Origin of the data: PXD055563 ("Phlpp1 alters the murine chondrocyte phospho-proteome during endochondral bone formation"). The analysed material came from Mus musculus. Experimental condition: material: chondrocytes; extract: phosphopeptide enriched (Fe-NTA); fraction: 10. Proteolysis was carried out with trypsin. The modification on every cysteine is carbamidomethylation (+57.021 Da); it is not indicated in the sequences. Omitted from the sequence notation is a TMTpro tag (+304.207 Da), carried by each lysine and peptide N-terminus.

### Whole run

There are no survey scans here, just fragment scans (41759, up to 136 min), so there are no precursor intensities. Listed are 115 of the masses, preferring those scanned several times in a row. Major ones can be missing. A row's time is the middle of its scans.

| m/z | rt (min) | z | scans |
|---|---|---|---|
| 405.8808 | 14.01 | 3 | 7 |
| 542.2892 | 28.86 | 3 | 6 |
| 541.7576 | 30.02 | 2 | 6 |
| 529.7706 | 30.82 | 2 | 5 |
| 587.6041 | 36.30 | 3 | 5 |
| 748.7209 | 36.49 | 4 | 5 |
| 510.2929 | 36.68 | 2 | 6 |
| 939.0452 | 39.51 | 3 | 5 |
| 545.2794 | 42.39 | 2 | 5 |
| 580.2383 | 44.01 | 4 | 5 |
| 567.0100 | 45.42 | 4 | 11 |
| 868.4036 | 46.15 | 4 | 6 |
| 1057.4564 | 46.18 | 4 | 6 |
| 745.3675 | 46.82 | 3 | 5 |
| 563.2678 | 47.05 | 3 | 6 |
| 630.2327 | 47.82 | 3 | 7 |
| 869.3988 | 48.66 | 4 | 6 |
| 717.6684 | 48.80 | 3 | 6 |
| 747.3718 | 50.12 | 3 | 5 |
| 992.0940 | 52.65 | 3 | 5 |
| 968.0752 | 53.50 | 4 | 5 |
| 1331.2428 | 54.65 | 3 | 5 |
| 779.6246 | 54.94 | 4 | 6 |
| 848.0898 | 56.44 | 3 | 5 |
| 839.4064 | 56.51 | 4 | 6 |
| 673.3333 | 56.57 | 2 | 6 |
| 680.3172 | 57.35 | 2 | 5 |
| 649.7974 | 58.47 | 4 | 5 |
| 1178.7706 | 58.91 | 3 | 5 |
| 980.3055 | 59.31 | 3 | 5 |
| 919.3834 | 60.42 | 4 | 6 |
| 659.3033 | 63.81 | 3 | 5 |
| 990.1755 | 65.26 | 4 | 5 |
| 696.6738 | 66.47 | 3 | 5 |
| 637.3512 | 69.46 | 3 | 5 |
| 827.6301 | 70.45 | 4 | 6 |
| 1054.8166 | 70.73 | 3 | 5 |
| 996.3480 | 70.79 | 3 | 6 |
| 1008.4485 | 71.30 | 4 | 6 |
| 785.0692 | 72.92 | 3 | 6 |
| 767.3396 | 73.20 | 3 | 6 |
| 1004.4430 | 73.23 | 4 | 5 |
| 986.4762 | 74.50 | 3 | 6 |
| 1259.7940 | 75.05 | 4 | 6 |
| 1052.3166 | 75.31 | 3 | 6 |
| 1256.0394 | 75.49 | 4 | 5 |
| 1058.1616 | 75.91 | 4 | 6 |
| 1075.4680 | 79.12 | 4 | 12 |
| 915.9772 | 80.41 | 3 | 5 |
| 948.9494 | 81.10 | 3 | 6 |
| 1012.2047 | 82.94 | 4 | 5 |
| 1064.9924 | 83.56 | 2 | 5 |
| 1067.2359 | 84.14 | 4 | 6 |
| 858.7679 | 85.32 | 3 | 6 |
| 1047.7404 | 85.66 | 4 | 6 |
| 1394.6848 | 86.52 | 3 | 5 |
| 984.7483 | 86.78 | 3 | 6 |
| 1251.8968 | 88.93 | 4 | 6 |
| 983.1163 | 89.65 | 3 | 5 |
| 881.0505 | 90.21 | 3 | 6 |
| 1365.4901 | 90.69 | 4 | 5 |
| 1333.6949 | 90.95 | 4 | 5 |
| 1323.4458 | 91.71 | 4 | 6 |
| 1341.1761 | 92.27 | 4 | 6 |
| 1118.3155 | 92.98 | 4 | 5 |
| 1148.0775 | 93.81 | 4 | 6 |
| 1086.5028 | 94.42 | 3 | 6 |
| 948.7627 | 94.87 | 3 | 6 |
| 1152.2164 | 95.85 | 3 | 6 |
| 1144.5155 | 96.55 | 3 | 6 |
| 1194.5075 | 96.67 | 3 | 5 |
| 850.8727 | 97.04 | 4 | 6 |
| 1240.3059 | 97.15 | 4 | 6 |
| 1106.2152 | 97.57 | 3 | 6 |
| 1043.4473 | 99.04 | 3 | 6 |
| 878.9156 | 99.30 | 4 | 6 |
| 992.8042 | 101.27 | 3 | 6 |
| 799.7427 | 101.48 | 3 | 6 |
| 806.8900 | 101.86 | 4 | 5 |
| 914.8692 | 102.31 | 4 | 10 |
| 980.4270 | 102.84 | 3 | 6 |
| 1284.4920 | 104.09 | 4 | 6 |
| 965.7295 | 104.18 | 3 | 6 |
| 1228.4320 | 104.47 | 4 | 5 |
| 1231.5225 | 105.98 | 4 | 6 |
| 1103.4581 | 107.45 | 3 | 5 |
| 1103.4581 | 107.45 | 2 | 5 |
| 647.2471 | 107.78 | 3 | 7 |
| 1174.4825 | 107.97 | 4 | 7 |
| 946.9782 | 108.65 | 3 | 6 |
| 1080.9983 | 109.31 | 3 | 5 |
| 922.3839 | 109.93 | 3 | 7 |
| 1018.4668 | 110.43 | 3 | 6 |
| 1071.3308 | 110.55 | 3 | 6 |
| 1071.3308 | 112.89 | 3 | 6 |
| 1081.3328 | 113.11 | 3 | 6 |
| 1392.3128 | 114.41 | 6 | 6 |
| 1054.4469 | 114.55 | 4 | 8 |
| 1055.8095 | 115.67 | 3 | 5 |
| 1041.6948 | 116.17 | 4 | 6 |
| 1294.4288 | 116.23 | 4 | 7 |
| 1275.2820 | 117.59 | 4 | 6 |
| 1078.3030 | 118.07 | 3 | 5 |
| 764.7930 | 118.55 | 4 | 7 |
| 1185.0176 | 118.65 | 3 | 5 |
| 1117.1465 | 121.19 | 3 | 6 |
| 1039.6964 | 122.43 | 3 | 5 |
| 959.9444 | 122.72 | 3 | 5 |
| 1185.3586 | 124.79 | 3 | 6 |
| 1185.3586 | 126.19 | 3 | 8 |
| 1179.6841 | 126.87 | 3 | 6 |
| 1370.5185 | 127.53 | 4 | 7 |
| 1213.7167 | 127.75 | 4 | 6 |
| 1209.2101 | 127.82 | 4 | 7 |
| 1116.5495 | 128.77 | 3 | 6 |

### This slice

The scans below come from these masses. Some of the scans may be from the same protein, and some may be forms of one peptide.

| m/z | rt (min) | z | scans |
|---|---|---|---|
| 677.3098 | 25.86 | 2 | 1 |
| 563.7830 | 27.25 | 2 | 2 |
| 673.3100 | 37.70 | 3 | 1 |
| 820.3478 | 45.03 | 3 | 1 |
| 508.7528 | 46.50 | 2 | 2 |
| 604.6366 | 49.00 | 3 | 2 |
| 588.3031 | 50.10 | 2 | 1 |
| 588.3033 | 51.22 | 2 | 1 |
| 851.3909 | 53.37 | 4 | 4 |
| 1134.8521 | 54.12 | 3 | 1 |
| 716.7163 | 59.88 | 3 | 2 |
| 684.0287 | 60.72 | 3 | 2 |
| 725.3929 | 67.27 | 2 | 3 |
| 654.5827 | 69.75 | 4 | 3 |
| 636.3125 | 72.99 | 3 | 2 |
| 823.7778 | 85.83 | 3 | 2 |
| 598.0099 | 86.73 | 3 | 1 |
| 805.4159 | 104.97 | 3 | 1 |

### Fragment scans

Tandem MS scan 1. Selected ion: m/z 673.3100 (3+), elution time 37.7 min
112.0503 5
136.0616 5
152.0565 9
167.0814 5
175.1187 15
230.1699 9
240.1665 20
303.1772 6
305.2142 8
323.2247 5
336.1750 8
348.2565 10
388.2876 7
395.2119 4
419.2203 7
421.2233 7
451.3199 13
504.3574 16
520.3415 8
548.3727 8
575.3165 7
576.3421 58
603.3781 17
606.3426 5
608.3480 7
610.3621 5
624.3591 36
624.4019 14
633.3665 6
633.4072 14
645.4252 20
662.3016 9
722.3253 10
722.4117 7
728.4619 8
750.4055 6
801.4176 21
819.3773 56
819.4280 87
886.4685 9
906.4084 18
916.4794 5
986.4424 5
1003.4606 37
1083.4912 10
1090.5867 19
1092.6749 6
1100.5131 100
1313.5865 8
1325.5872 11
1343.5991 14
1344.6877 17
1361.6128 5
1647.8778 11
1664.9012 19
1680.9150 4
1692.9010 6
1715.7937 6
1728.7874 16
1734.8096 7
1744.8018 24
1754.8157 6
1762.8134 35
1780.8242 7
Assignments:
y1 +R: 175.1187
y2 +Q: 303.1772
y6: 722.3253
y7 +P: 819.3773
y8 +S: 906.4084
y9 +P: 1003.4606
y10 +P: 1100.5131
b2 +RN[+0.9840]: 576.3421
y9-NH3: 986.4424
y10-NH3: 1083.4912
y13-H3PO4: 1343.5991
b5-H3PO4: 819.4280
b6-H3PO4: 916.4794
tag ion: 305.2142
Match: RN[+0.9840]S[+79.9663]SSPPSPSSMNQR at M+1
Estimated confidence: 0.85
Lower-ranked matches: something unlisted [0.15]
From: Interferon regulatory factor 2-binding protein 2 (Irf2bp2, E9Q1P8)

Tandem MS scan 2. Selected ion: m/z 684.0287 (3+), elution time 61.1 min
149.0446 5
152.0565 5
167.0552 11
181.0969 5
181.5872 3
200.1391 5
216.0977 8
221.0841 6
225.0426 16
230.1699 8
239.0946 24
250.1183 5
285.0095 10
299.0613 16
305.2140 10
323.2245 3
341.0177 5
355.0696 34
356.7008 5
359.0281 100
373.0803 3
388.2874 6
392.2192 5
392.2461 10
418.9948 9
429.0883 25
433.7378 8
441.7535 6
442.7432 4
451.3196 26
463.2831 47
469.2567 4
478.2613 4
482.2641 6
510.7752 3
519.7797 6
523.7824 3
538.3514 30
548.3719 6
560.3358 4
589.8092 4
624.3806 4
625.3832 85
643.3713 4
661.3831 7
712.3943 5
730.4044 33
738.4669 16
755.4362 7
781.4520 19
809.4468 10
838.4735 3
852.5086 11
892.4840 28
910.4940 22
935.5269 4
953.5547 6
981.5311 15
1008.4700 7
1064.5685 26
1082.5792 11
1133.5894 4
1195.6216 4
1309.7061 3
Assignments:
y1 +K: 451.3196
y2 +S: 538.3514
y3 +S: 625.3832
y4 +I: 738.4669
y5 +N: 852.5086
y6 +T: 953.5547
b1 +S: 392.2461
b2 +A: 463.2831
b3 +P: 560.3358
b4 +T: 661.3831
b4-H2O: 643.3713
b5-H3PO4: 730.4044
b7-H2O: 1008.4700
tag ion: 305.2140
Match: SAPTS[+79.9663]PTATNISSK
Estimated confidence: 0.98
Lower-ranked matches: none close
From: Inactive tyrosine-protein kinase PEAK1 (Peak1, Q69Z38)

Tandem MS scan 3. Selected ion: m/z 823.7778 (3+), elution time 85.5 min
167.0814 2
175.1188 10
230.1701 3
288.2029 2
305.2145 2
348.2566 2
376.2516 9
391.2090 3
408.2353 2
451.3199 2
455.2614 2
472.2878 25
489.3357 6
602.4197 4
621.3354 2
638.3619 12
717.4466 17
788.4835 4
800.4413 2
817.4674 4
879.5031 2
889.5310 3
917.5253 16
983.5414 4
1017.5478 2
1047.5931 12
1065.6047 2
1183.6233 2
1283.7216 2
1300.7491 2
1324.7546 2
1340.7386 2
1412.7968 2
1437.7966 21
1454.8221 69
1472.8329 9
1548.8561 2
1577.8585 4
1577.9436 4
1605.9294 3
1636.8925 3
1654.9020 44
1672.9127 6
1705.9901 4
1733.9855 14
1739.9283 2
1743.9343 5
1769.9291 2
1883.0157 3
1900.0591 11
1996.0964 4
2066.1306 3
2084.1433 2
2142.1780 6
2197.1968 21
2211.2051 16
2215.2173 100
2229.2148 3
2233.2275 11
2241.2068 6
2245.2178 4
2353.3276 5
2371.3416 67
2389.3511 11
Assignments:
y1 +R: 175.1188
y2 +I: 288.2029
y4 +PS: 472.2878
b1 +A: 376.2516
b2 +I: 489.3357
b3 +L: 602.4197
b4 +D: 717.4466
b5 +A: 788.4835
b6 +E: 917.5253
b10: 1324.7546
b13 +PAL: 1605.9294
b14 +Q: 1733.9855
y4-NH3: 455.2614
y6-H3PO4: 638.3619
y8-H3PO4: 879.5031
y10-H3PO4: 1047.5931
y12-H3PO4: 1300.7491
y14-H3PO4: 1454.8221
y16-H3PO4: 1654.9020
y17-H3PO4: 1769.9291
y18-H3PO4: 1883.0157
y19-H3PO4: 1996.0964
b16-H3PO4: 1900.0591
b18-H3PO4: 2084.1433
a1: 348.2566
a6: 889.5310
a13: 1577.9436
a14: 1705.9901
int PGPR: 408.2353
tag ion: 305.2145
Match: AILDAEPGPRPALQPS[+79.9663]PSIR
Estimated confidence: 0.99
Lower-ranked matches: none close
From: TBC1 domain family member 10A (Tbc1d10a, P58802)

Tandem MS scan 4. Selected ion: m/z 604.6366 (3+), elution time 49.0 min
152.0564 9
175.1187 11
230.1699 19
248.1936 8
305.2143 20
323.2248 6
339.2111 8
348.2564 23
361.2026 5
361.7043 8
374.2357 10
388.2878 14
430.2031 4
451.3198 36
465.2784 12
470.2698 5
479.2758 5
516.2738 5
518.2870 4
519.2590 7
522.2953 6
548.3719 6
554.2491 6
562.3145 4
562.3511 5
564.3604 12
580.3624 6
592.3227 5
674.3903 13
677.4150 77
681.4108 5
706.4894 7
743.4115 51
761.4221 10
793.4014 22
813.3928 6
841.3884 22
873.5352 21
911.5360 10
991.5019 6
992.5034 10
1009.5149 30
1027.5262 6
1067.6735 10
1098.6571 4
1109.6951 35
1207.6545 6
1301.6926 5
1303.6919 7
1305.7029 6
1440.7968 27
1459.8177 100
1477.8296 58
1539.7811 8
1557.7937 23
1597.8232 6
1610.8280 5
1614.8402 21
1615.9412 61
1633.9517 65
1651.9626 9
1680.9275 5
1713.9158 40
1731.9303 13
Assignments:
y1 +K: 451.3198
y2 +E: 580.3624
y3 +P: 677.4150
y3²⁺: 339.2111
y5 +PV: 873.5352
y2-H2O: 562.3511
y7-H3PO4: 1098.6571
b3-H3PO4: 518.2870
b4-H3PO4: 674.3903
b5-H3PO4: 841.3884
b7-H3PO4²⁺: 519.2590
tag ion: 305.2143
Match: S[+79.9663]GSRS[+79.9663]PVPEK
Estimated confidence: 0.65
Lower-ranked matches: SGS[+79.9663]RS[+79.9663]PVPEK [0.35]
Localization is not certain.
From: Serine/arginine-rich splicing factor 5 (Srsf5, O35326)

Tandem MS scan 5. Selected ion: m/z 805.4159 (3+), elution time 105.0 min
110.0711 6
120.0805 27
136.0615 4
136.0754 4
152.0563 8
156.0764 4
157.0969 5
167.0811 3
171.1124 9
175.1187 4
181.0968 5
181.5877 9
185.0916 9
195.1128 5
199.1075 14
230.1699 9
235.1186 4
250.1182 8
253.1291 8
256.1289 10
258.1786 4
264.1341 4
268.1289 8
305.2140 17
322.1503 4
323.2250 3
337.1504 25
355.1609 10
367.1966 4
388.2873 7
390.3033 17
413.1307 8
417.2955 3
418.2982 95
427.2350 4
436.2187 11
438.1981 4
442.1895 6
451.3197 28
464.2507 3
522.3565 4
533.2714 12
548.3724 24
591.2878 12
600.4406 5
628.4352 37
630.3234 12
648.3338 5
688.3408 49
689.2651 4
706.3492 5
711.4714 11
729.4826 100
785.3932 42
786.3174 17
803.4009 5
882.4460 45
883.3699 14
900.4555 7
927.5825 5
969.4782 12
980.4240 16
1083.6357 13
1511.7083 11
Assignments:
y1 +H: 156.0764
y2 +P: 253.1291
y6: 689.2651
y7 +P: 786.3174
y8 +P: 883.3699
y8²⁺: 442.1895
y9 +P: 980.4240
b1 +I: 418.2982
b3 +PI: 628.4352
b4 +T: 729.4826
b6 +PT: 927.5825
y2-H2O: 235.1186
y3-H3PO4: 322.1503
y6-H3PO4: 591.2878
y7-H3PO4: 688.3408
y8-H3PO4: 785.3932
y9-H3PO4: 882.4460
y10-H3PO4: 969.4782
b4-H2O: 711.4714
b8-H2O: 1083.6357
a1: 390.3033
a3: 600.4406
int SP-CO: 157.0969
int SP-H2O: 167.0811
int TP-CO: 171.1124
int TP-H2O: 181.0968
int SP: 185.0916
int PP: 195.1128
int TP: 199.1075
int PPTA: 367.1966
int PPPTA: 464.2507
immonium H: 110.0711
immonium F: 120.0805
tag ion: 305.2140
Match: IPITPTSSFVSPPPPTAS[+79.9663]PH
Estimated confidence: 0.90
Lower-ranked matches: IPITPTSSFVSPPPPT[+79.9663]ASPH [0.05]
Localization is not certain.
From: Interferon regulatory factor 2-binding protein 2 (Irf2bp2, E9Q1P8)

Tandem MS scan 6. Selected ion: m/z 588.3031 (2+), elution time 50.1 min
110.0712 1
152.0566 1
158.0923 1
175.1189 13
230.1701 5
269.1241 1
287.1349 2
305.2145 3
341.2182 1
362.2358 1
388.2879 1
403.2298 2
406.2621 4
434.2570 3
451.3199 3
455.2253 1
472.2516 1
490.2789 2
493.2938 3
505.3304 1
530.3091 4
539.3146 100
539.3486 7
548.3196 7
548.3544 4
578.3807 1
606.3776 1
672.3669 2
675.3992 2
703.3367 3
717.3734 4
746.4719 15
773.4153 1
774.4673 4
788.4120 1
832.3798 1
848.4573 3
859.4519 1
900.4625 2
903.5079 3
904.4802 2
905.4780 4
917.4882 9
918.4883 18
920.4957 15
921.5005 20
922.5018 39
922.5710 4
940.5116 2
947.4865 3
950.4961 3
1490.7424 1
Assignments:
y1 +R: 175.1189
y3 +VE: 403.2298
b1 +T: 406.2621
b2 +S: 493.2938
b3 +I: 606.3776
y1-NH3: 158.0923
y2-NH3: 287.1349
y4-H3PO4: 472.2516
y6-H3PO4: 672.3669
b4-H3PO4: 675.3992
b5-H3PO4: 774.4673
b6-H3PO4: 903.5079
a3: 578.3807
p-H3PO4²⁺: 539.3146
tag ion: 305.2145
Match: TSIS[+79.9663]VER
Estimated confidence: 0.99
Lower-ranked matches: none close
From: B2 bradykinin receptor (Bdkrb2, P32299)

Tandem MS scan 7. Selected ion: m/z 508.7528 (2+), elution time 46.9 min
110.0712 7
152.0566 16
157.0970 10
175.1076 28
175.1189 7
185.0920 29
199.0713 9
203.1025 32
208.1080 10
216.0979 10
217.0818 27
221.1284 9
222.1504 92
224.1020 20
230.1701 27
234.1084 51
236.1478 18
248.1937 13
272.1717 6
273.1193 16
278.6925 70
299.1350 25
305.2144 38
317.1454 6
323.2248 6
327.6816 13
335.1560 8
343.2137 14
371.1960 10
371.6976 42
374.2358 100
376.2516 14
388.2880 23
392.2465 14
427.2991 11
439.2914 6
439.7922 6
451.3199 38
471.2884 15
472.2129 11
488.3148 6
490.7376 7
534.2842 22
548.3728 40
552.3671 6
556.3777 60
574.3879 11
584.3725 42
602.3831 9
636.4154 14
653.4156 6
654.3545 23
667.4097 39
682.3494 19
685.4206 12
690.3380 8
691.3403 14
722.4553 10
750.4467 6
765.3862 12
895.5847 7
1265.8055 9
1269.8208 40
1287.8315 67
Assignments: none made
Match: none found

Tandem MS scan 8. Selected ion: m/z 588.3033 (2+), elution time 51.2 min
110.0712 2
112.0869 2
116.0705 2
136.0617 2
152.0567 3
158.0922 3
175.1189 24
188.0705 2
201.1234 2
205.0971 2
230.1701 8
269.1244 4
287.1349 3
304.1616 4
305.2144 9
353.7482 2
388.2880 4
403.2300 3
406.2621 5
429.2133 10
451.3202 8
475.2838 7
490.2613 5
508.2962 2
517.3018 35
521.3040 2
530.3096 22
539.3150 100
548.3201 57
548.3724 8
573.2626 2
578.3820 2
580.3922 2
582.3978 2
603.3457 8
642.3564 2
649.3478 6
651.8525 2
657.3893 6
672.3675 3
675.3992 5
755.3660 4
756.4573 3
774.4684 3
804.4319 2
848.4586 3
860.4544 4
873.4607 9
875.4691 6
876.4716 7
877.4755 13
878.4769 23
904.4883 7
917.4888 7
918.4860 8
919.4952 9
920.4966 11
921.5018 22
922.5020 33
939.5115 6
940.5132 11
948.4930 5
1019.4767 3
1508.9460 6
Same precursor as scan 6. A modification may sit on another residue here, which would move the fragments between the two sites. Shared peaks include scan 6's b1, y1 and y3.
Assignments:
y1 +R: 175.1189
y2 +E: 304.1616
y3 +V: 403.2300
y4 +S: 490.2613
y5 +I: 603.3457
b1 +T: 406.2621
b2 +S[+79.9663]: 573.2626
y1-NH3: 158.0922
y2-NH3: 287.1349
y6-H3PO4: 672.3675
b2-H3PO4: 475.2838
b4-H3PO4: 675.3992
b4-H2O: 755.3660
b5-H3PO4: 774.4684
p-H3PO4²⁺: 539.3150
immonium R-NH3: 112.0869
tag ion: 305.2144
Match: TS[+79.9663]ISVER
Estimated confidence: 0.99
Lower-ranked matches: none close
From: B2 bradykinin receptor (Bdkrb2, P32299)

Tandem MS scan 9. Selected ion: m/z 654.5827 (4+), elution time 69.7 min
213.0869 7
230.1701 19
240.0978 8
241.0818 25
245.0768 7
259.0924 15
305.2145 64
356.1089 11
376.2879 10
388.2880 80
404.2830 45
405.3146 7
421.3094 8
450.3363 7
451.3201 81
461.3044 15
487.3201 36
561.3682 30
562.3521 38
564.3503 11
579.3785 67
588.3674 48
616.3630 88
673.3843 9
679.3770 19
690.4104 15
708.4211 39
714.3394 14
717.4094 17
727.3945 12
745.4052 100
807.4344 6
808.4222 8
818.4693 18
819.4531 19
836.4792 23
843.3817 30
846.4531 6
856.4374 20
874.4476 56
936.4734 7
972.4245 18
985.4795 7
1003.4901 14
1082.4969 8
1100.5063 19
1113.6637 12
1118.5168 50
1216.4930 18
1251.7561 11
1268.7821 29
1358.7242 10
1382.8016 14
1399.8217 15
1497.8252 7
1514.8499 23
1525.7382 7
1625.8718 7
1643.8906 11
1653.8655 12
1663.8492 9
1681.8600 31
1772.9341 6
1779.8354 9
Assignments:
y1 +K: 451.3201
y2 +Q: 579.3785
y3 +E: 708.4211
y4 +Q: 836.4792
y5 +K: 1268.7821
y6 +M: 1399.8217
y7 +D: 1514.8499
y8 +E: 1643.8906
y9 +E: 1772.9341
b1 +V: 404.2830
b3 +T[+79.9663]E: 714.3394
b4 +E: 843.3817
b5 +E: 972.4245
b7 +ED: 1216.4930
b9 +MK: 1779.8354
y2-H2O: 561.3682
y2-NH3: 562.3521
y3-H2O: 690.4104
y4-H2O: 818.4693
y4-NH3: 819.4531
y5-NH3: 1251.7561
y6-NH3: 1382.8016
y7-NH3: 1497.8252
y8-H2O: 1625.8718
b2-H3PO4: 487.3201
b3-H3PO4: 616.3630
b4-H3PO4: 745.4052
b5-H3PO4: 874.4476
b6-H3PO4: 1003.4901
b7-H3PO4: 1118.5168
b9-H3PO4: 1681.8600
a1: 376.2879
int EE-H2O: 241.0818
int ED: 245.0768
int EE: 259.0924
int MK: 564.3503
int DMK: 679.3770
int DMKQ: 807.4344
int EDMK: 808.4222
tag ion: 305.2145
Match: VT[+79.9663]EEEEDMKQEQK
Estimated confidence: 0.99
Lower-ranked matches: none close
From: HIRA-interacting protein 3 (Hirip3, Q8BLH7)

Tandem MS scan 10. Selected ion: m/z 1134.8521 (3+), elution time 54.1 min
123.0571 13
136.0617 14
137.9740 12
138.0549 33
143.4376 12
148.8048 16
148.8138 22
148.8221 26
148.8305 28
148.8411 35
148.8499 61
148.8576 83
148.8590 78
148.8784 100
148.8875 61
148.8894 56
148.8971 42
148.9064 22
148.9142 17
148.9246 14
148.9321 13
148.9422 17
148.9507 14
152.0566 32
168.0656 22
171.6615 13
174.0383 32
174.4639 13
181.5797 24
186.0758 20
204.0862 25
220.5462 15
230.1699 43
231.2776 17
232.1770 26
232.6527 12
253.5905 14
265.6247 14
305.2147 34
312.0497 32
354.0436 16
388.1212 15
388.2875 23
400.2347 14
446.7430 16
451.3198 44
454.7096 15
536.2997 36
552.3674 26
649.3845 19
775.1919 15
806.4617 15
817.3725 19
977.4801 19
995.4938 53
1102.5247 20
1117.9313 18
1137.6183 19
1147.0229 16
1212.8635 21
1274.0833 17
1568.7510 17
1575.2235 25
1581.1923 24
Assignments:
y1 +K: 451.3198
y2 +T: 552.3674
y8: 1137.6183
b3 +SGS: 536.2997
b4 +L: 649.3845
tag ion: 305.2147
Match: SGSLGS[+79.9663]SN[+0.9840]GDSDTEREVSDSQAGQNTK
Estimated confidence: 0.60
Lower-ranked matches: something unlisted [0.40]
From: HIRA-interacting protein 3 (Hirip3, Q8BLH7), if the peptide is right

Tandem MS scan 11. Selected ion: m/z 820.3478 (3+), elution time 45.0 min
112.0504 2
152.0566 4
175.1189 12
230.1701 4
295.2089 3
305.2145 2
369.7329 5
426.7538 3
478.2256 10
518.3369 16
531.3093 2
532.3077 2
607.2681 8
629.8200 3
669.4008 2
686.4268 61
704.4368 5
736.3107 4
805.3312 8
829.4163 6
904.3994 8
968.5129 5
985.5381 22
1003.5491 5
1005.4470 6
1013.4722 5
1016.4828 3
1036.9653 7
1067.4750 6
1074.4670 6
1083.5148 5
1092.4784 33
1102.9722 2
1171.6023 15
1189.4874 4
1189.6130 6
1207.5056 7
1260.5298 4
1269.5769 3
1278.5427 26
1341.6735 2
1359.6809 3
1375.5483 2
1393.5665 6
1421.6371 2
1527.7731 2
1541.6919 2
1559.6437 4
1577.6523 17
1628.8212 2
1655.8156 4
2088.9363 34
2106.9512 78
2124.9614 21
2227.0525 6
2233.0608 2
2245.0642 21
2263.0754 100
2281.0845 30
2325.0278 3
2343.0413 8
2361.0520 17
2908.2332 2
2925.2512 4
Assignments:
y1 +R: 175.1189
y4 +SSE: 478.2256
y5 +E: 607.2681
y6 +E: 736.3107
b2 +GR: 518.3369
b7: 1083.5148
b9 +AD: 1269.5769
y7-H3PO4: 805.3312
y8-H3PO4: 904.3994
y9-H3PO4: 1005.4470
y10-H3PO4: 1092.4784
y11-H3PO4: 1207.5056
y12-H3PO4: 1278.5427
y13-H3PO4: 1393.5665
y15-H3PO4: 1577.6523
b4-H3PO4: 686.4268
b7-H3PO4: 985.5381
b9-H3PO4: 1171.6023
b10-H3PO4²⁺: 629.8200
b11-H3PO4: 1359.6809
tag ion: 305.2145
Match: GRVS[+79.9663]PSDADSTVS[+79.9663]EESSER
Estimated confidence: 0.70
Lower-ranked matches: GRVSPS[+79.9663]DADSTVS[+79.9663]EESSER [0.30]
Localization is not certain.
From: UPF0606 protein KIAA1549 (Kiaa1549, Q68FD9)

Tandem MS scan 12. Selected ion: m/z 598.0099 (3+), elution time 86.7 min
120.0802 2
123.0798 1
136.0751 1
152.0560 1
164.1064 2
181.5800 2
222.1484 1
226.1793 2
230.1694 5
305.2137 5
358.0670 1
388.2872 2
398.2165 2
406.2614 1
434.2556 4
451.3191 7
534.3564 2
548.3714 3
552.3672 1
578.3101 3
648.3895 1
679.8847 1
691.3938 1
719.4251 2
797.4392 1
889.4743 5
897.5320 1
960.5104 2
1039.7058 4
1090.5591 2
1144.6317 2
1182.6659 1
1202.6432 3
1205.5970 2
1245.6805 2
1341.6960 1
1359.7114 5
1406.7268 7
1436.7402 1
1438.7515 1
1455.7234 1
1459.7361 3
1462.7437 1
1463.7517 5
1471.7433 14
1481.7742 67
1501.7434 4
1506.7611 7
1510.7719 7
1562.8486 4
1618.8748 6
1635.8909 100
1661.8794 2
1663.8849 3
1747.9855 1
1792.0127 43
Assignments:
y1 +K: 451.3191
y7: 1144.6317
y8 +T: 1245.6805
y9²⁺ +L: 679.8847
b1 +E: 434.2556
b3 +LT: 648.3895
b4 +A: 719.4251
b9: 1341.6960
a1: 406.2614
p: 1792.0127
tag ion: 305.2137
Match: ELTAQIT[+79.9663]SIK
Estimated confidence: 0.60
Lower-ranked matches: ELTAQITS[+79.9663]IK [0.30]
Localization is not certain.
From: Cilia- and flagella-associated protein 100 (Cfap100, Q80VN0)

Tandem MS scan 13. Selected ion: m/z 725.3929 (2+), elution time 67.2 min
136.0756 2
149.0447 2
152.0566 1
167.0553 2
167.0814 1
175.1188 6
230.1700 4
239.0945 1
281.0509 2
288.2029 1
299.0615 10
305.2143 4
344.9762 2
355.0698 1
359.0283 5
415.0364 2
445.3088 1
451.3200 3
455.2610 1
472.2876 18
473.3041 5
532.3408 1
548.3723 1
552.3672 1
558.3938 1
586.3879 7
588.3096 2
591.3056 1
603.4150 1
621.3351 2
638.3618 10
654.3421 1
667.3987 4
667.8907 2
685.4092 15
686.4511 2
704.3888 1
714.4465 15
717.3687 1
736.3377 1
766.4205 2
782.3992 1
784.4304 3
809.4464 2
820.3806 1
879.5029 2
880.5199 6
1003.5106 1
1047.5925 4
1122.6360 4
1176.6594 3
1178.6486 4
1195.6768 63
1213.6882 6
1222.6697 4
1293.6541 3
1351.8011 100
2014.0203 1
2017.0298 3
Relative to scan 3, the neutral mass is about 1019.54 Da lighter. Shared peaks include that scan's y1, y2 and y4. Moved by the same mass: that scan's b13 to 586.3879 (b3 here), b14 to 714.4465 (b4 here).
Assignments:
y1 +R: 175.1188
y2 +I: 288.2029
y4 +PS: 472.2876
y6 +PS[+79.9663]: 736.3377
b2 +PA: 473.3041
b3 +L: 586.3879
b4 +Q: 714.4465
y4-NH3: 455.2610
y6-H3PO4: 638.3618
y7-H3PO4: 766.4205
y8-H3PO4: 879.5029
b6-H3PO4: 880.5199
a2: 445.3088
a3: 558.3938
a4: 686.4511
tag ion: 305.2143
Match: PALQPS[+79.9663]PSIR
Estimated confidence: 0.99
Lower-ranked matches: none close
From: TBC1 domain family member 10A (Tbc1d10a, P58802)

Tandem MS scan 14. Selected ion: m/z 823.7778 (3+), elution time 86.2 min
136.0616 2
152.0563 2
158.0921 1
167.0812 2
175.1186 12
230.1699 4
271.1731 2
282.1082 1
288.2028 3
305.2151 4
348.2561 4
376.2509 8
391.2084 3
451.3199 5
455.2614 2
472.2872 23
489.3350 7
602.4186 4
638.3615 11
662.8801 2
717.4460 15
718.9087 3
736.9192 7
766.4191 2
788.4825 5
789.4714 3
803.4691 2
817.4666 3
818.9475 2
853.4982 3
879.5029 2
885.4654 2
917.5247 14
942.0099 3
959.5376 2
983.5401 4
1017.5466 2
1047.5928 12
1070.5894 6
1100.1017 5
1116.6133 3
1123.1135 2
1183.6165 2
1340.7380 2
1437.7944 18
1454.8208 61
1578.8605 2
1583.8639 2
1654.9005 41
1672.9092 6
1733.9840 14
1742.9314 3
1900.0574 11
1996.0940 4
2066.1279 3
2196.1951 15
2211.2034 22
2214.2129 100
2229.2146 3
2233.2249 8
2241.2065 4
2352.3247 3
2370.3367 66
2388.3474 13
Same precursor as scan 3. Shared peaks include that scan's b3, b4, b5, b6, b14, y1, y2 and y4.
Assignments:
y1 +R: 175.1186
y2 +I: 288.2028
y4 +PS: 472.2872
b1 +A: 376.2509
b2 +I: 489.3350
b3 +L: 602.4186
b4 +D: 717.4460
b5 +A: 788.4825
b6 +E: 917.5247
b10²⁺: 662.8801
b13²⁺ +PAL: 803.4691
b14 +Q: 1733.9840
y1-NH3: 158.0921
y2-NH3: 271.1731
y4-NH3: 455.2614
y6-H3PO4: 638.3615
y7-H3PO4: 766.4191
y8-H3PO4: 879.5029
y10-H3PO4: 1047.5928
y14-H3PO4: 1454.8208
y15-H3PO4: 1583.8639
y16-H3PO4: 1654.9005
y17-H3PO4²⁺: 885.4654
y18-H3PO4²⁺: 942.0099
y19-H3PO4: 1996.0940
b16-H3PO4: 1900.0574
a1: 348.2561
tag ion: 305.2151
Match: AILDAEPGPRPALQPS[+79.9663]PSIR
Estimated confidence: 0.99
Lower-ranked matches: none close
From: TBC1 domain family member 10A (Tbc1d10a, P58802)

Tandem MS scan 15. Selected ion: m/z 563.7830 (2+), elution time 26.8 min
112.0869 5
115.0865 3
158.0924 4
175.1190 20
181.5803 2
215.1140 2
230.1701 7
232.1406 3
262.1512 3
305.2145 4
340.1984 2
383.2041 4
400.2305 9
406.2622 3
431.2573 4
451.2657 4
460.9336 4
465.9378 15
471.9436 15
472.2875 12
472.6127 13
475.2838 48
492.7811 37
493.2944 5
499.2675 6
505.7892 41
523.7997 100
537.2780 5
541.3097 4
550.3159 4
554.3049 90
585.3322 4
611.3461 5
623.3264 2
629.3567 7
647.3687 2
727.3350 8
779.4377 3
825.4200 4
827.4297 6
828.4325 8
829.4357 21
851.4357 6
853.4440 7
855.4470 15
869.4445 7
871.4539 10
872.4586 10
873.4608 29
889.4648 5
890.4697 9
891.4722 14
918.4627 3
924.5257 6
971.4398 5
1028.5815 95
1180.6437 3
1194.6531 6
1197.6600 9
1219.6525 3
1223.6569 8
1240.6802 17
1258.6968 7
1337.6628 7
Assignments:
y1 +R: 175.1190
y2 +G: 232.1406
y4 +PA: 400.2305
y6 +PG: 554.3049
b1 +T: 406.2622
b4 +S[+79.9663]PG: 727.3350
y1-NH3: 158.0924
y2-NH3: 215.1140
y4-NH3: 383.2041
y6-NH3: 537.2780
y7-H3PO4: 623.3264
b2-H3PO4: 475.2838
b4-H3PO4: 629.3567
immonium R-NH3: 112.0869
tag ion: 305.2145
Match: TS[+79.9663]PGPAGR
Estimated confidence: 0.99
Lower-ranked matches: none close
From: Nucleolar complex protein 2 homolog (Noc2l, Q9WV70)

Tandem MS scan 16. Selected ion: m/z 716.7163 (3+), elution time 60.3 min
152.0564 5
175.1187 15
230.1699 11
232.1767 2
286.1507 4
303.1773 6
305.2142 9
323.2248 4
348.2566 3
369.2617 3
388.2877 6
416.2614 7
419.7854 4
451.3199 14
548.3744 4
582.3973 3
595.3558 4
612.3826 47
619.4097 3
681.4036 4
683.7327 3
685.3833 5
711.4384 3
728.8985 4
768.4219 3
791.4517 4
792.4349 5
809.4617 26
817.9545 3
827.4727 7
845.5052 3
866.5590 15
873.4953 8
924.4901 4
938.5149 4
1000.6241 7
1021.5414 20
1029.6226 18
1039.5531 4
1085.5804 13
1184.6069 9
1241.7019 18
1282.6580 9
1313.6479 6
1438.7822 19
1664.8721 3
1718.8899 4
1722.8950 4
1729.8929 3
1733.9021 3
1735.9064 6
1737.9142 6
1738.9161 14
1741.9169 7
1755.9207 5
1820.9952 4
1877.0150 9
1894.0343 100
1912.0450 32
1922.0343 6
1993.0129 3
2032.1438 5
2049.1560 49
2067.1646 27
Assignments:
y1 +R: 175.1187
y2 +Q: 303.1773
y3 +L: 416.2614
y5 +PV: 612.3826
b1²⁺ +K: 369.2617
b2 +E: 866.5590
b3 +Y: 1029.6226
b5 +PD: 1241.7019
b6²⁺ +Q: 685.3833
y2-NH3: 286.1507
y5-NH3: 595.3558
y6-H3PO4: 681.4036
y7-H3PO4: 809.4617
y8-H3PO4: 924.4901
y9-H3PO4: 1021.5414
y10-H3PO4: 1184.6069
y11-H3PO4: 1313.6479
b7-H3PO4: 1438.7822
b8-H3PO4²⁺: 768.4219
b9-H3PO4²⁺: 817.9545
tag ion: 305.2142
Match: KEYPDQS[+79.9663]PVLQR
Estimated confidence: 0.99
Lower-ranked matches: none close
From: Receptor-interacting serine/threonine-protein kinase 1 (Ripk1, Q60855)

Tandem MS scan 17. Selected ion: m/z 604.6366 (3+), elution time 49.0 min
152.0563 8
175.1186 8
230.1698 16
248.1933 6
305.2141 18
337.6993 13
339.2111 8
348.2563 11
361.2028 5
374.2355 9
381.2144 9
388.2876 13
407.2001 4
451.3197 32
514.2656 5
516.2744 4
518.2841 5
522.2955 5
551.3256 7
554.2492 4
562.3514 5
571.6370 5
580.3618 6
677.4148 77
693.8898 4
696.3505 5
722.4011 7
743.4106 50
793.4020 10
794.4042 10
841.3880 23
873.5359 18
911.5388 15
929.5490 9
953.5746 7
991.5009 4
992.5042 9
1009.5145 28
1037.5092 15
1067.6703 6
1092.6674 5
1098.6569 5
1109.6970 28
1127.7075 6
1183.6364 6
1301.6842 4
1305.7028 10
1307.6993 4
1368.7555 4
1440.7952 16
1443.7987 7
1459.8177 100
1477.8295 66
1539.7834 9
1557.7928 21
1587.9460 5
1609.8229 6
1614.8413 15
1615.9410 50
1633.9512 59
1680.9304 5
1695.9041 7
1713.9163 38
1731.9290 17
Assignments:
y1 +K: 451.3197
y2 +E: 580.3618
y3 +P: 677.4148
y3²⁺: 339.2111
y5 +PV: 873.5359
y2-H2O: 562.3514
y7-H3PO4: 1098.6569
b3-H3PO4: 518.2841
b4-H3PO4²⁺: 337.6993
b5-H3PO4: 841.3880
b7-H3PO4: 1037.5092
tag ion: 305.2141
Match: S[+79.9663]GSRS[+79.9663]PVPEK
Estimated confidence: 0.60
Lower-ranked matches: SGS[+79.9663]RS[+79.9663]PVPEK [0.35]
Localization is not certain.
From: Serine/arginine-rich splicing factor 5 (Srsf5, O35326)

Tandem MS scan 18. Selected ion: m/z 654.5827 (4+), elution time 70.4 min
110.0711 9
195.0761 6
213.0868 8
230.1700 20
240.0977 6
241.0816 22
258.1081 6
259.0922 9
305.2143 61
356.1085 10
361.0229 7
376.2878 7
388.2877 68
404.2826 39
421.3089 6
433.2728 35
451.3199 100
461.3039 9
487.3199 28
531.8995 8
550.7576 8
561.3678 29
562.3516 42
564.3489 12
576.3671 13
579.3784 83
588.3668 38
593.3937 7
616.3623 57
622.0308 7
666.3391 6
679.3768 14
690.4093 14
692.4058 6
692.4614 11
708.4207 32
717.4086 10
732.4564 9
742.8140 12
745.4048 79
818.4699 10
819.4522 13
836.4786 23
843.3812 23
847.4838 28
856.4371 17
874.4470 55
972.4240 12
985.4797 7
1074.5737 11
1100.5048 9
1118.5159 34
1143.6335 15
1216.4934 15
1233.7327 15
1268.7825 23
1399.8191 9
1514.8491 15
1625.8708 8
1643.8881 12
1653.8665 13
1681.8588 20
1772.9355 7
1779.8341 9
The same precursor as scan 9. Recurring here: that scan's y2, y3, y4, y5, y6, y7, y8 and y9.
Assignments:
y1 +K: 451.3199
y2 +Q: 579.3784
y3 +E: 708.4207
y4 +Q: 836.4786
y5 +K: 1268.7825
y6 +M: 1399.8191
y7 +D: 1514.8491
y8 +E: 1643.8881
y9 +E: 1772.9355
b1 +V: 404.2826
b4 +T[+79.9663]EE: 843.3812
b5 +E: 972.4240
b7 +ED: 1216.4934
b9 +MK: 1779.8341
y2-H2O: 561.3678
y2-NH3: 562.3516
y3-H2O: 690.4093
y4-H2O: 818.4699
y4-NH3: 819.4522
y8-H2O: 1625.8708
b2-H3PO4: 487.3199
b3-H3PO4: 616.3623
b4-H3PO4: 745.4048
b5-H3PO4: 874.4470
b7-H3PO4: 1118.5159
b9-H3PO4: 1681.8588
a1: 376.2878
int QE-H2O: 240.0977
int EE-H2O: 241.0816
int QE: 258.1081
int EE: 259.0922
int MK: 564.3489
int DMK: 679.3768
int MKQ: 692.4058
tag ion: 305.2143
Match: VT[+79.9663]EEEEDMKQEQK
Estimated confidence: 0.99
Lower-ranked matches: none close
From: HIRA-interacting protein 3 (Hirip3, Q8BLH7)

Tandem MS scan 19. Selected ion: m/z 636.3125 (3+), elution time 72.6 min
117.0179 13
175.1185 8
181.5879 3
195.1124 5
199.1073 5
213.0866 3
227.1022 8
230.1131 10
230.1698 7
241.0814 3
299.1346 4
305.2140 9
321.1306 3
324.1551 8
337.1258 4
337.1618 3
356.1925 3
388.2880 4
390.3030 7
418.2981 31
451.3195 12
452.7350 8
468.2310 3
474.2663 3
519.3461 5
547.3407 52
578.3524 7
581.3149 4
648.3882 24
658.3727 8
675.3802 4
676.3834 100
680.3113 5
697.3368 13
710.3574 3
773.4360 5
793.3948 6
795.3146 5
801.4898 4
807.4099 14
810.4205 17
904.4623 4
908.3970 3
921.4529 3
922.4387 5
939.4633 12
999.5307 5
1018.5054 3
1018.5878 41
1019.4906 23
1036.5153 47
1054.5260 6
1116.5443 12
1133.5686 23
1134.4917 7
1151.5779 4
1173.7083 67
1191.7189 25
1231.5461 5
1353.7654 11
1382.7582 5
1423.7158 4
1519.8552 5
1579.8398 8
Assignments:
y2 +PN: 230.1131
y6: 795.3146
y7 +L: 908.3970
y9 +PE: 1134.4917
y10 +P: 1231.5461
b1 +L: 418.2981
b2 +E: 547.3407
b3 +E: 676.3834
b4 +P: 773.4360
b6 +PE: 999.5307
b9 +LNR: 1382.7582
y2-NH3: 213.0866
y3-H3PO4: 299.1346
y6-H3PO4: 697.3368
y7-H3PO4: 810.4205
y8-H3PO4: 939.4633
y9-H3PO4: 1036.5153
y10-H3PO4: 1133.5686
b3-H2O: 658.3727
b11-H3PO4: 1579.8398
a1: 390.3030
a2: 519.3461
a3: 648.3882
int PP: 195.1124
int EP-CO: 199.1073
int EP: 227.1022
int EPP: 324.1551
tag ion: 305.2140
Match: LEEPPELNRQS[+79.9663]PN
Estimated confidence: 0.99
Lower-ranked matches: none close
From: Interferon regulatory factor 2-binding protein 2 (Irf2bp2, E9Q1P8)

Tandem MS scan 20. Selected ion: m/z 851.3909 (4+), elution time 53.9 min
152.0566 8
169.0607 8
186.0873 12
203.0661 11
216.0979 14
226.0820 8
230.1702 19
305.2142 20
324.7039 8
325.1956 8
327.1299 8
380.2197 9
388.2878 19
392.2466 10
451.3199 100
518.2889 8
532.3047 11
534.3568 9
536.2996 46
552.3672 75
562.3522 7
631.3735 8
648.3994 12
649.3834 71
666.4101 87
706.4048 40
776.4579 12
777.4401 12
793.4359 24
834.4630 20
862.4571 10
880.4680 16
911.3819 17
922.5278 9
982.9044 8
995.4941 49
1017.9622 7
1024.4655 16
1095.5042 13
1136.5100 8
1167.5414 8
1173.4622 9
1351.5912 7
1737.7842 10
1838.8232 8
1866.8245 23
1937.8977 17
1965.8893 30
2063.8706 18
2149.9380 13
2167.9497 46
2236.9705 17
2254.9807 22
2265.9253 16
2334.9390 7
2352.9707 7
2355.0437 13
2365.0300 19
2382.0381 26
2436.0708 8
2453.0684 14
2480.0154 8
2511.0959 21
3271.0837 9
Assignments:
y1 +K: 451.3199
y2 +T: 552.3672
y3 +N: 666.4101
y6 +AGQ: 922.5278
b1 +S: 392.2466
b3 +GS: 536.2996
b4 +L: 649.3834
b5 +G: 706.4048
b6 +S: 793.4359
b7 +S: 880.4680
b8 +N[+0.9840]: 995.4941
b10 +GD: 1167.5414
b16²⁺: 982.9044
b17 +V: 2063.8706
b19 +SD: 2265.9253
b20 +S: 2352.9707
y2-H2O: 534.3568
y3-H2O: 648.3994
y3-H2O²⁺: 324.7039
y3-NH3²⁺: 325.1956
y4-H2O: 776.4579
y4-NH3: 777.4401
y5-NH3: 834.4630
b3-H2O: 518.2889
b4-H2O: 631.3735
b12-H3PO4: 1351.5912
b15-H3PO4: 1737.7842
b16-H3PO4: 1866.8245
b17-H3PO4: 1965.8893
b19-H3PO4: 2167.9497
b20-H3PO4: 2254.9807
b20-H2O: 2334.9390
b23-H3PO4: 2511.0959
int GQ: 186.0873
int SN[+0.9840]: 203.0661
int SQ: 216.0979
tag ion: 305.2142
Match: SGSLGSSN[+0.9840]GDS[+79.9663]DTEREVSDSQAGQNTK
Estimated confidence: 0.90
Lower-ranked matches: none close
From: HIRA-interacting protein 3 (Hirip3, Q8BLH7)

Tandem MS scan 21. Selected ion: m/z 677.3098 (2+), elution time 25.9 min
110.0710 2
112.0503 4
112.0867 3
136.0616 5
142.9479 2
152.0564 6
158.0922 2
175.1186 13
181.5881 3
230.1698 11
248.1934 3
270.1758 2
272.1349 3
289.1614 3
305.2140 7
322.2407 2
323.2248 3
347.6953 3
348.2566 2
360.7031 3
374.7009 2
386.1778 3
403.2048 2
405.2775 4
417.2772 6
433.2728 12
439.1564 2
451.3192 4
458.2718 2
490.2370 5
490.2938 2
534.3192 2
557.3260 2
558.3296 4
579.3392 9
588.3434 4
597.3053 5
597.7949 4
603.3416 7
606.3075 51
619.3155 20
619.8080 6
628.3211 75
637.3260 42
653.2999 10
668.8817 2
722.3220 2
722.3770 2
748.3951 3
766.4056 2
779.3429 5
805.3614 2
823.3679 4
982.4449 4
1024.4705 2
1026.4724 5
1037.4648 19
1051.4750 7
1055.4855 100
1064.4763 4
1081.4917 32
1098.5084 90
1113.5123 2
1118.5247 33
Assignments:
y1 +R: 175.1186
y2 +N: 289.1614
y3 +N: 403.2048
y4 +S: 490.2370
y5 +Y: 653.2999
b1 +Q: 433.2728
b2 +T: 534.3192
y1-NH3: 158.0922
y2-NH3: 272.1349
y3-NH3: 386.1778
y6-H3PO4: 722.3220
y7-H3PO4: 823.3679
b3-H3PO4: 603.3416
b4-H3PO4: 766.4056
a1: 405.2775
p-H3PO4²⁺: 628.3211
immonium R-NH3: 112.0867
tag ion: 305.2140
Match: QTS[+79.9663]YSNNR
Estimated confidence: 0.98
Lower-ranked matches: none close
From: Vasopressin V1a receptor (Avpr1a, Q62463)

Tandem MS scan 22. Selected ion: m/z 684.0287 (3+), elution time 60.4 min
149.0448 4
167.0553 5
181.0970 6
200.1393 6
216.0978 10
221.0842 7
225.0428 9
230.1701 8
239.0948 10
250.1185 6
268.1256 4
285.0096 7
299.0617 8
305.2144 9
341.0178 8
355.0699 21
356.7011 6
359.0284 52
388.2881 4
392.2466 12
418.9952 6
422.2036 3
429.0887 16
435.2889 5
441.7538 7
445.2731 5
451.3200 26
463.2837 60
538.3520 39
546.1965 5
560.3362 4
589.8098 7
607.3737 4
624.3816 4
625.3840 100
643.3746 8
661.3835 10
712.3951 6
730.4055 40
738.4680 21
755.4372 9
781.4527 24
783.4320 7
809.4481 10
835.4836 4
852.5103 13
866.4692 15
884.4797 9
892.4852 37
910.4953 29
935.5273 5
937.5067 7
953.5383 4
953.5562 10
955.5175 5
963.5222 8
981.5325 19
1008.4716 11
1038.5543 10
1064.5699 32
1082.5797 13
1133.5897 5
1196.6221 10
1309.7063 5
The same precursor as scan 2. The peaks in common include that scan's b3, b4, y1, y2, y3, y4, y5 and y6.
Assignments:
y1 +K: 451.3200
y2 +S: 538.3520
y3 +S: 625.3840
y4 +I: 738.4680
y5 +N: 852.5103
y6 +T: 953.5562
b1 +S: 392.2466
b2 +A: 463.2837
b3 +P: 560.3362
b4 +T: 661.3835
y3-H2O: 607.3737
y5-NH3: 835.4836
b2-H2O: 445.2731
b4-H2O: 643.3746
b5-H3PO4: 730.4055
b7-H2O: 1008.4716
a2: 435.2889
int TN: 216.0978
tag ion: 305.2144
Match: SAPTS[+79.9663]PTATNISSK
Estimated confidence: 0.98
Lower-ranked matches: none close
From: Inactive tyrosine-protein kinase PEAK1 (Peak1, Q69Z38)

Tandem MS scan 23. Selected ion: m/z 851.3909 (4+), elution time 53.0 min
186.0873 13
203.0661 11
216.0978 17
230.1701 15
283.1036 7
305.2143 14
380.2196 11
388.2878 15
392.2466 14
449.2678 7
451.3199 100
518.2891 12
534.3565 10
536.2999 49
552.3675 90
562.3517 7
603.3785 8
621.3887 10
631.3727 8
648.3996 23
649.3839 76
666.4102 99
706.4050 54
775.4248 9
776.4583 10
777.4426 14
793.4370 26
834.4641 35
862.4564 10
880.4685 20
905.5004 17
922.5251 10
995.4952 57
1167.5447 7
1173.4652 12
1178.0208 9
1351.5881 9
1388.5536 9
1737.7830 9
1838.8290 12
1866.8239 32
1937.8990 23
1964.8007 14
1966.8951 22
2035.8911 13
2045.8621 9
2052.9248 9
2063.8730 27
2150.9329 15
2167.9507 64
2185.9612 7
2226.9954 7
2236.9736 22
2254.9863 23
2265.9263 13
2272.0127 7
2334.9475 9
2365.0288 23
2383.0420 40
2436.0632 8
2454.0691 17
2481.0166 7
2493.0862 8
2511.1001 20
The same precursor as scan 20. Recurring here: scan 20's b8, b10, b17, b19, y1, y2, y3 and y6.
Assignments:
y1 +K: 451.3199
y2 +T: 552.3675
y3 +N: 666.4102
y6 +AGQ: 922.5251
y13²⁺: 862.4564
b1 +S: 392.2466
b2 +G: 449.2678
b3 +S: 536.2999
b4 +L: 649.3839
b5 +G: 706.4050
b6 +S: 793.4370
b7 +S: 880.4685
b8 +N[+0.9840]: 995.4952
b10 +GD: 1167.5447
b16: 1964.8007
b17 +V: 2063.8730
b19 +SD: 2265.9263
b21 +SQ: 2481.0166
y2-H2O: 534.3565
y3-H2O: 648.3996
y4-H2O: 776.4583
y4-NH3: 777.4426
y5-NH3: 834.4641
y6-NH3: 905.5004
b3-H2O: 518.2891
b4-H2O: 631.3727
b6-H2O: 775.4248
b12-H3PO4: 1351.5881
b15-H3PO4: 1737.7830
b16-H3PO4: 1866.8239
b17-H2O: 2045.8621
b18-H3PO4: 2052.9248
b19-H3PO4: 2167.9507
b20-H3PO4: 2254.9863
b20-H2O: 2334.9475
b21-H3PO4: 2383.0420
b22-H3PO4: 2454.0691
b23-H3PO4: 2511.1001
a4: 621.3887
int GQ: 186.0873
int SN[+0.9840]: 203.0661
int SQ: 216.0978
tag ion: 305.2143
Match: SGSLGSSN[+0.9840]GDS[+79.9663]DTEREVSDSQAGQNTK
Estimated confidence: 0.90
Lower-ranked matches: none close
From: HIRA-interacting protein 3 (Hirip3, Q8BLH7)

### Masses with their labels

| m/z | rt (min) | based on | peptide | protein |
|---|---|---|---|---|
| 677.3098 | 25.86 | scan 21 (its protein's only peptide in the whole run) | QTS[+79.9663]YSNNR | Avpr1a (rests on one peptide) |
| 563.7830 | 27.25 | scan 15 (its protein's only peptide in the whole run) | TS[+79.9663]PGPAGR | Noc2l (rests on one peptide) |
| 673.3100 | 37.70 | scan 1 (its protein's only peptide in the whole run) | RN[+0.9840]S[+79.9663]SSPPSPSSMNQR at M+1 | Irf2bp2 (rests on one peptide) |
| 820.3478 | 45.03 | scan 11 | GRVS[+79.9663]PSDADSTVS[+79.9663]EESSER (site uncertain) | Kiaa1549 |
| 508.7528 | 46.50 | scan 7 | not assigned | - |
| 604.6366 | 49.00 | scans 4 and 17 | S[+79.9663]GSRS[+79.9663]PVPEK (site uncertain) | Srsf5 |
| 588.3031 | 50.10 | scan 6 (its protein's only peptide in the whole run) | TSIS[+79.9663]VER | Bdkrb2 (rests on one peptide) |
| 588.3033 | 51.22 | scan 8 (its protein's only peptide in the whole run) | TS[+79.9663]ISVER | Bdkrb2 (rests on one peptide) |
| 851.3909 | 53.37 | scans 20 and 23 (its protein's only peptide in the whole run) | SGSLGSSN[+0.9840]GDS[+79.9663]DTEREVSDSQAGQNTK | Hirip3 (rests on one peptide) |
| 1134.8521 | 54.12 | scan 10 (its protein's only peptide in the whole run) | SGSLGS[+79.9663]SN[+0.9840]GDSDTEREVSDSQAGQNTK (uncertain) | Hirip3, if the peptide is right (rests on one peptide) |
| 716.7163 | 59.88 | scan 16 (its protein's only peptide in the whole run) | KEYPDQS[+79.9663]PVLQR | Ripk1 (rests on one peptide) |
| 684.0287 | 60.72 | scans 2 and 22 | SAPTS[+79.9663]PTATNISSK | Peak1 |
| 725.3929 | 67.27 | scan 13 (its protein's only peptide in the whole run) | PALQPS[+79.9663]PSIR | Tbc1d10a (rests on one peptide) |
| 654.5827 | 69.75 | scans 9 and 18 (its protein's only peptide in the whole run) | VT[+79.9663]EEEEDMKQEQK | Hirip3 (rests on one peptide) |
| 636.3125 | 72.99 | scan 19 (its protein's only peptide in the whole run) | LEEPPELNRQS[+79.9663]PN | Irf2bp2 (rests on one peptide) |
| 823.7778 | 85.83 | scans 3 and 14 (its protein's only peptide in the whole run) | AILDAEPGPRPALQPS[+79.9663]PSIR | Tbc1d10a (rests on one peptide) |
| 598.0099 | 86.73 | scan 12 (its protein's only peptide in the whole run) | ELTAQIT[+79.9663]SIK (site uncertain) | Cfap100 (rests on one peptide) |
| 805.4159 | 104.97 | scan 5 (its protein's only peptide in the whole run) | IPITPTSSFVSPPPPTAS[+79.9663]PH (site uncertain) | Irf2bp2 (rests on one peptide) |

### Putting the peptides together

- Scans 1, 5 and 19: 3 peptides of Interferon regulatory factor 2-binding protein 2 (Irf2bp2, E9Q1P8). These scans cover residues 159-171, 372-391 and 436-450 of its 570 residues.
- Scans 3, 13 and 14: 2 peptides of TBC1 domain family member 10A (Tbc1d10a, P58802). These scans cover residues 392-411 of its 500 residues.
- Scans 9, 18, 20 and 23: 2 peptides of HIRA-interacting protein 3 (Hirip3, Q8BLH7). These scans cover residues 166-178 and 379-405 of its 601 residues. Scan 10 may belong here too.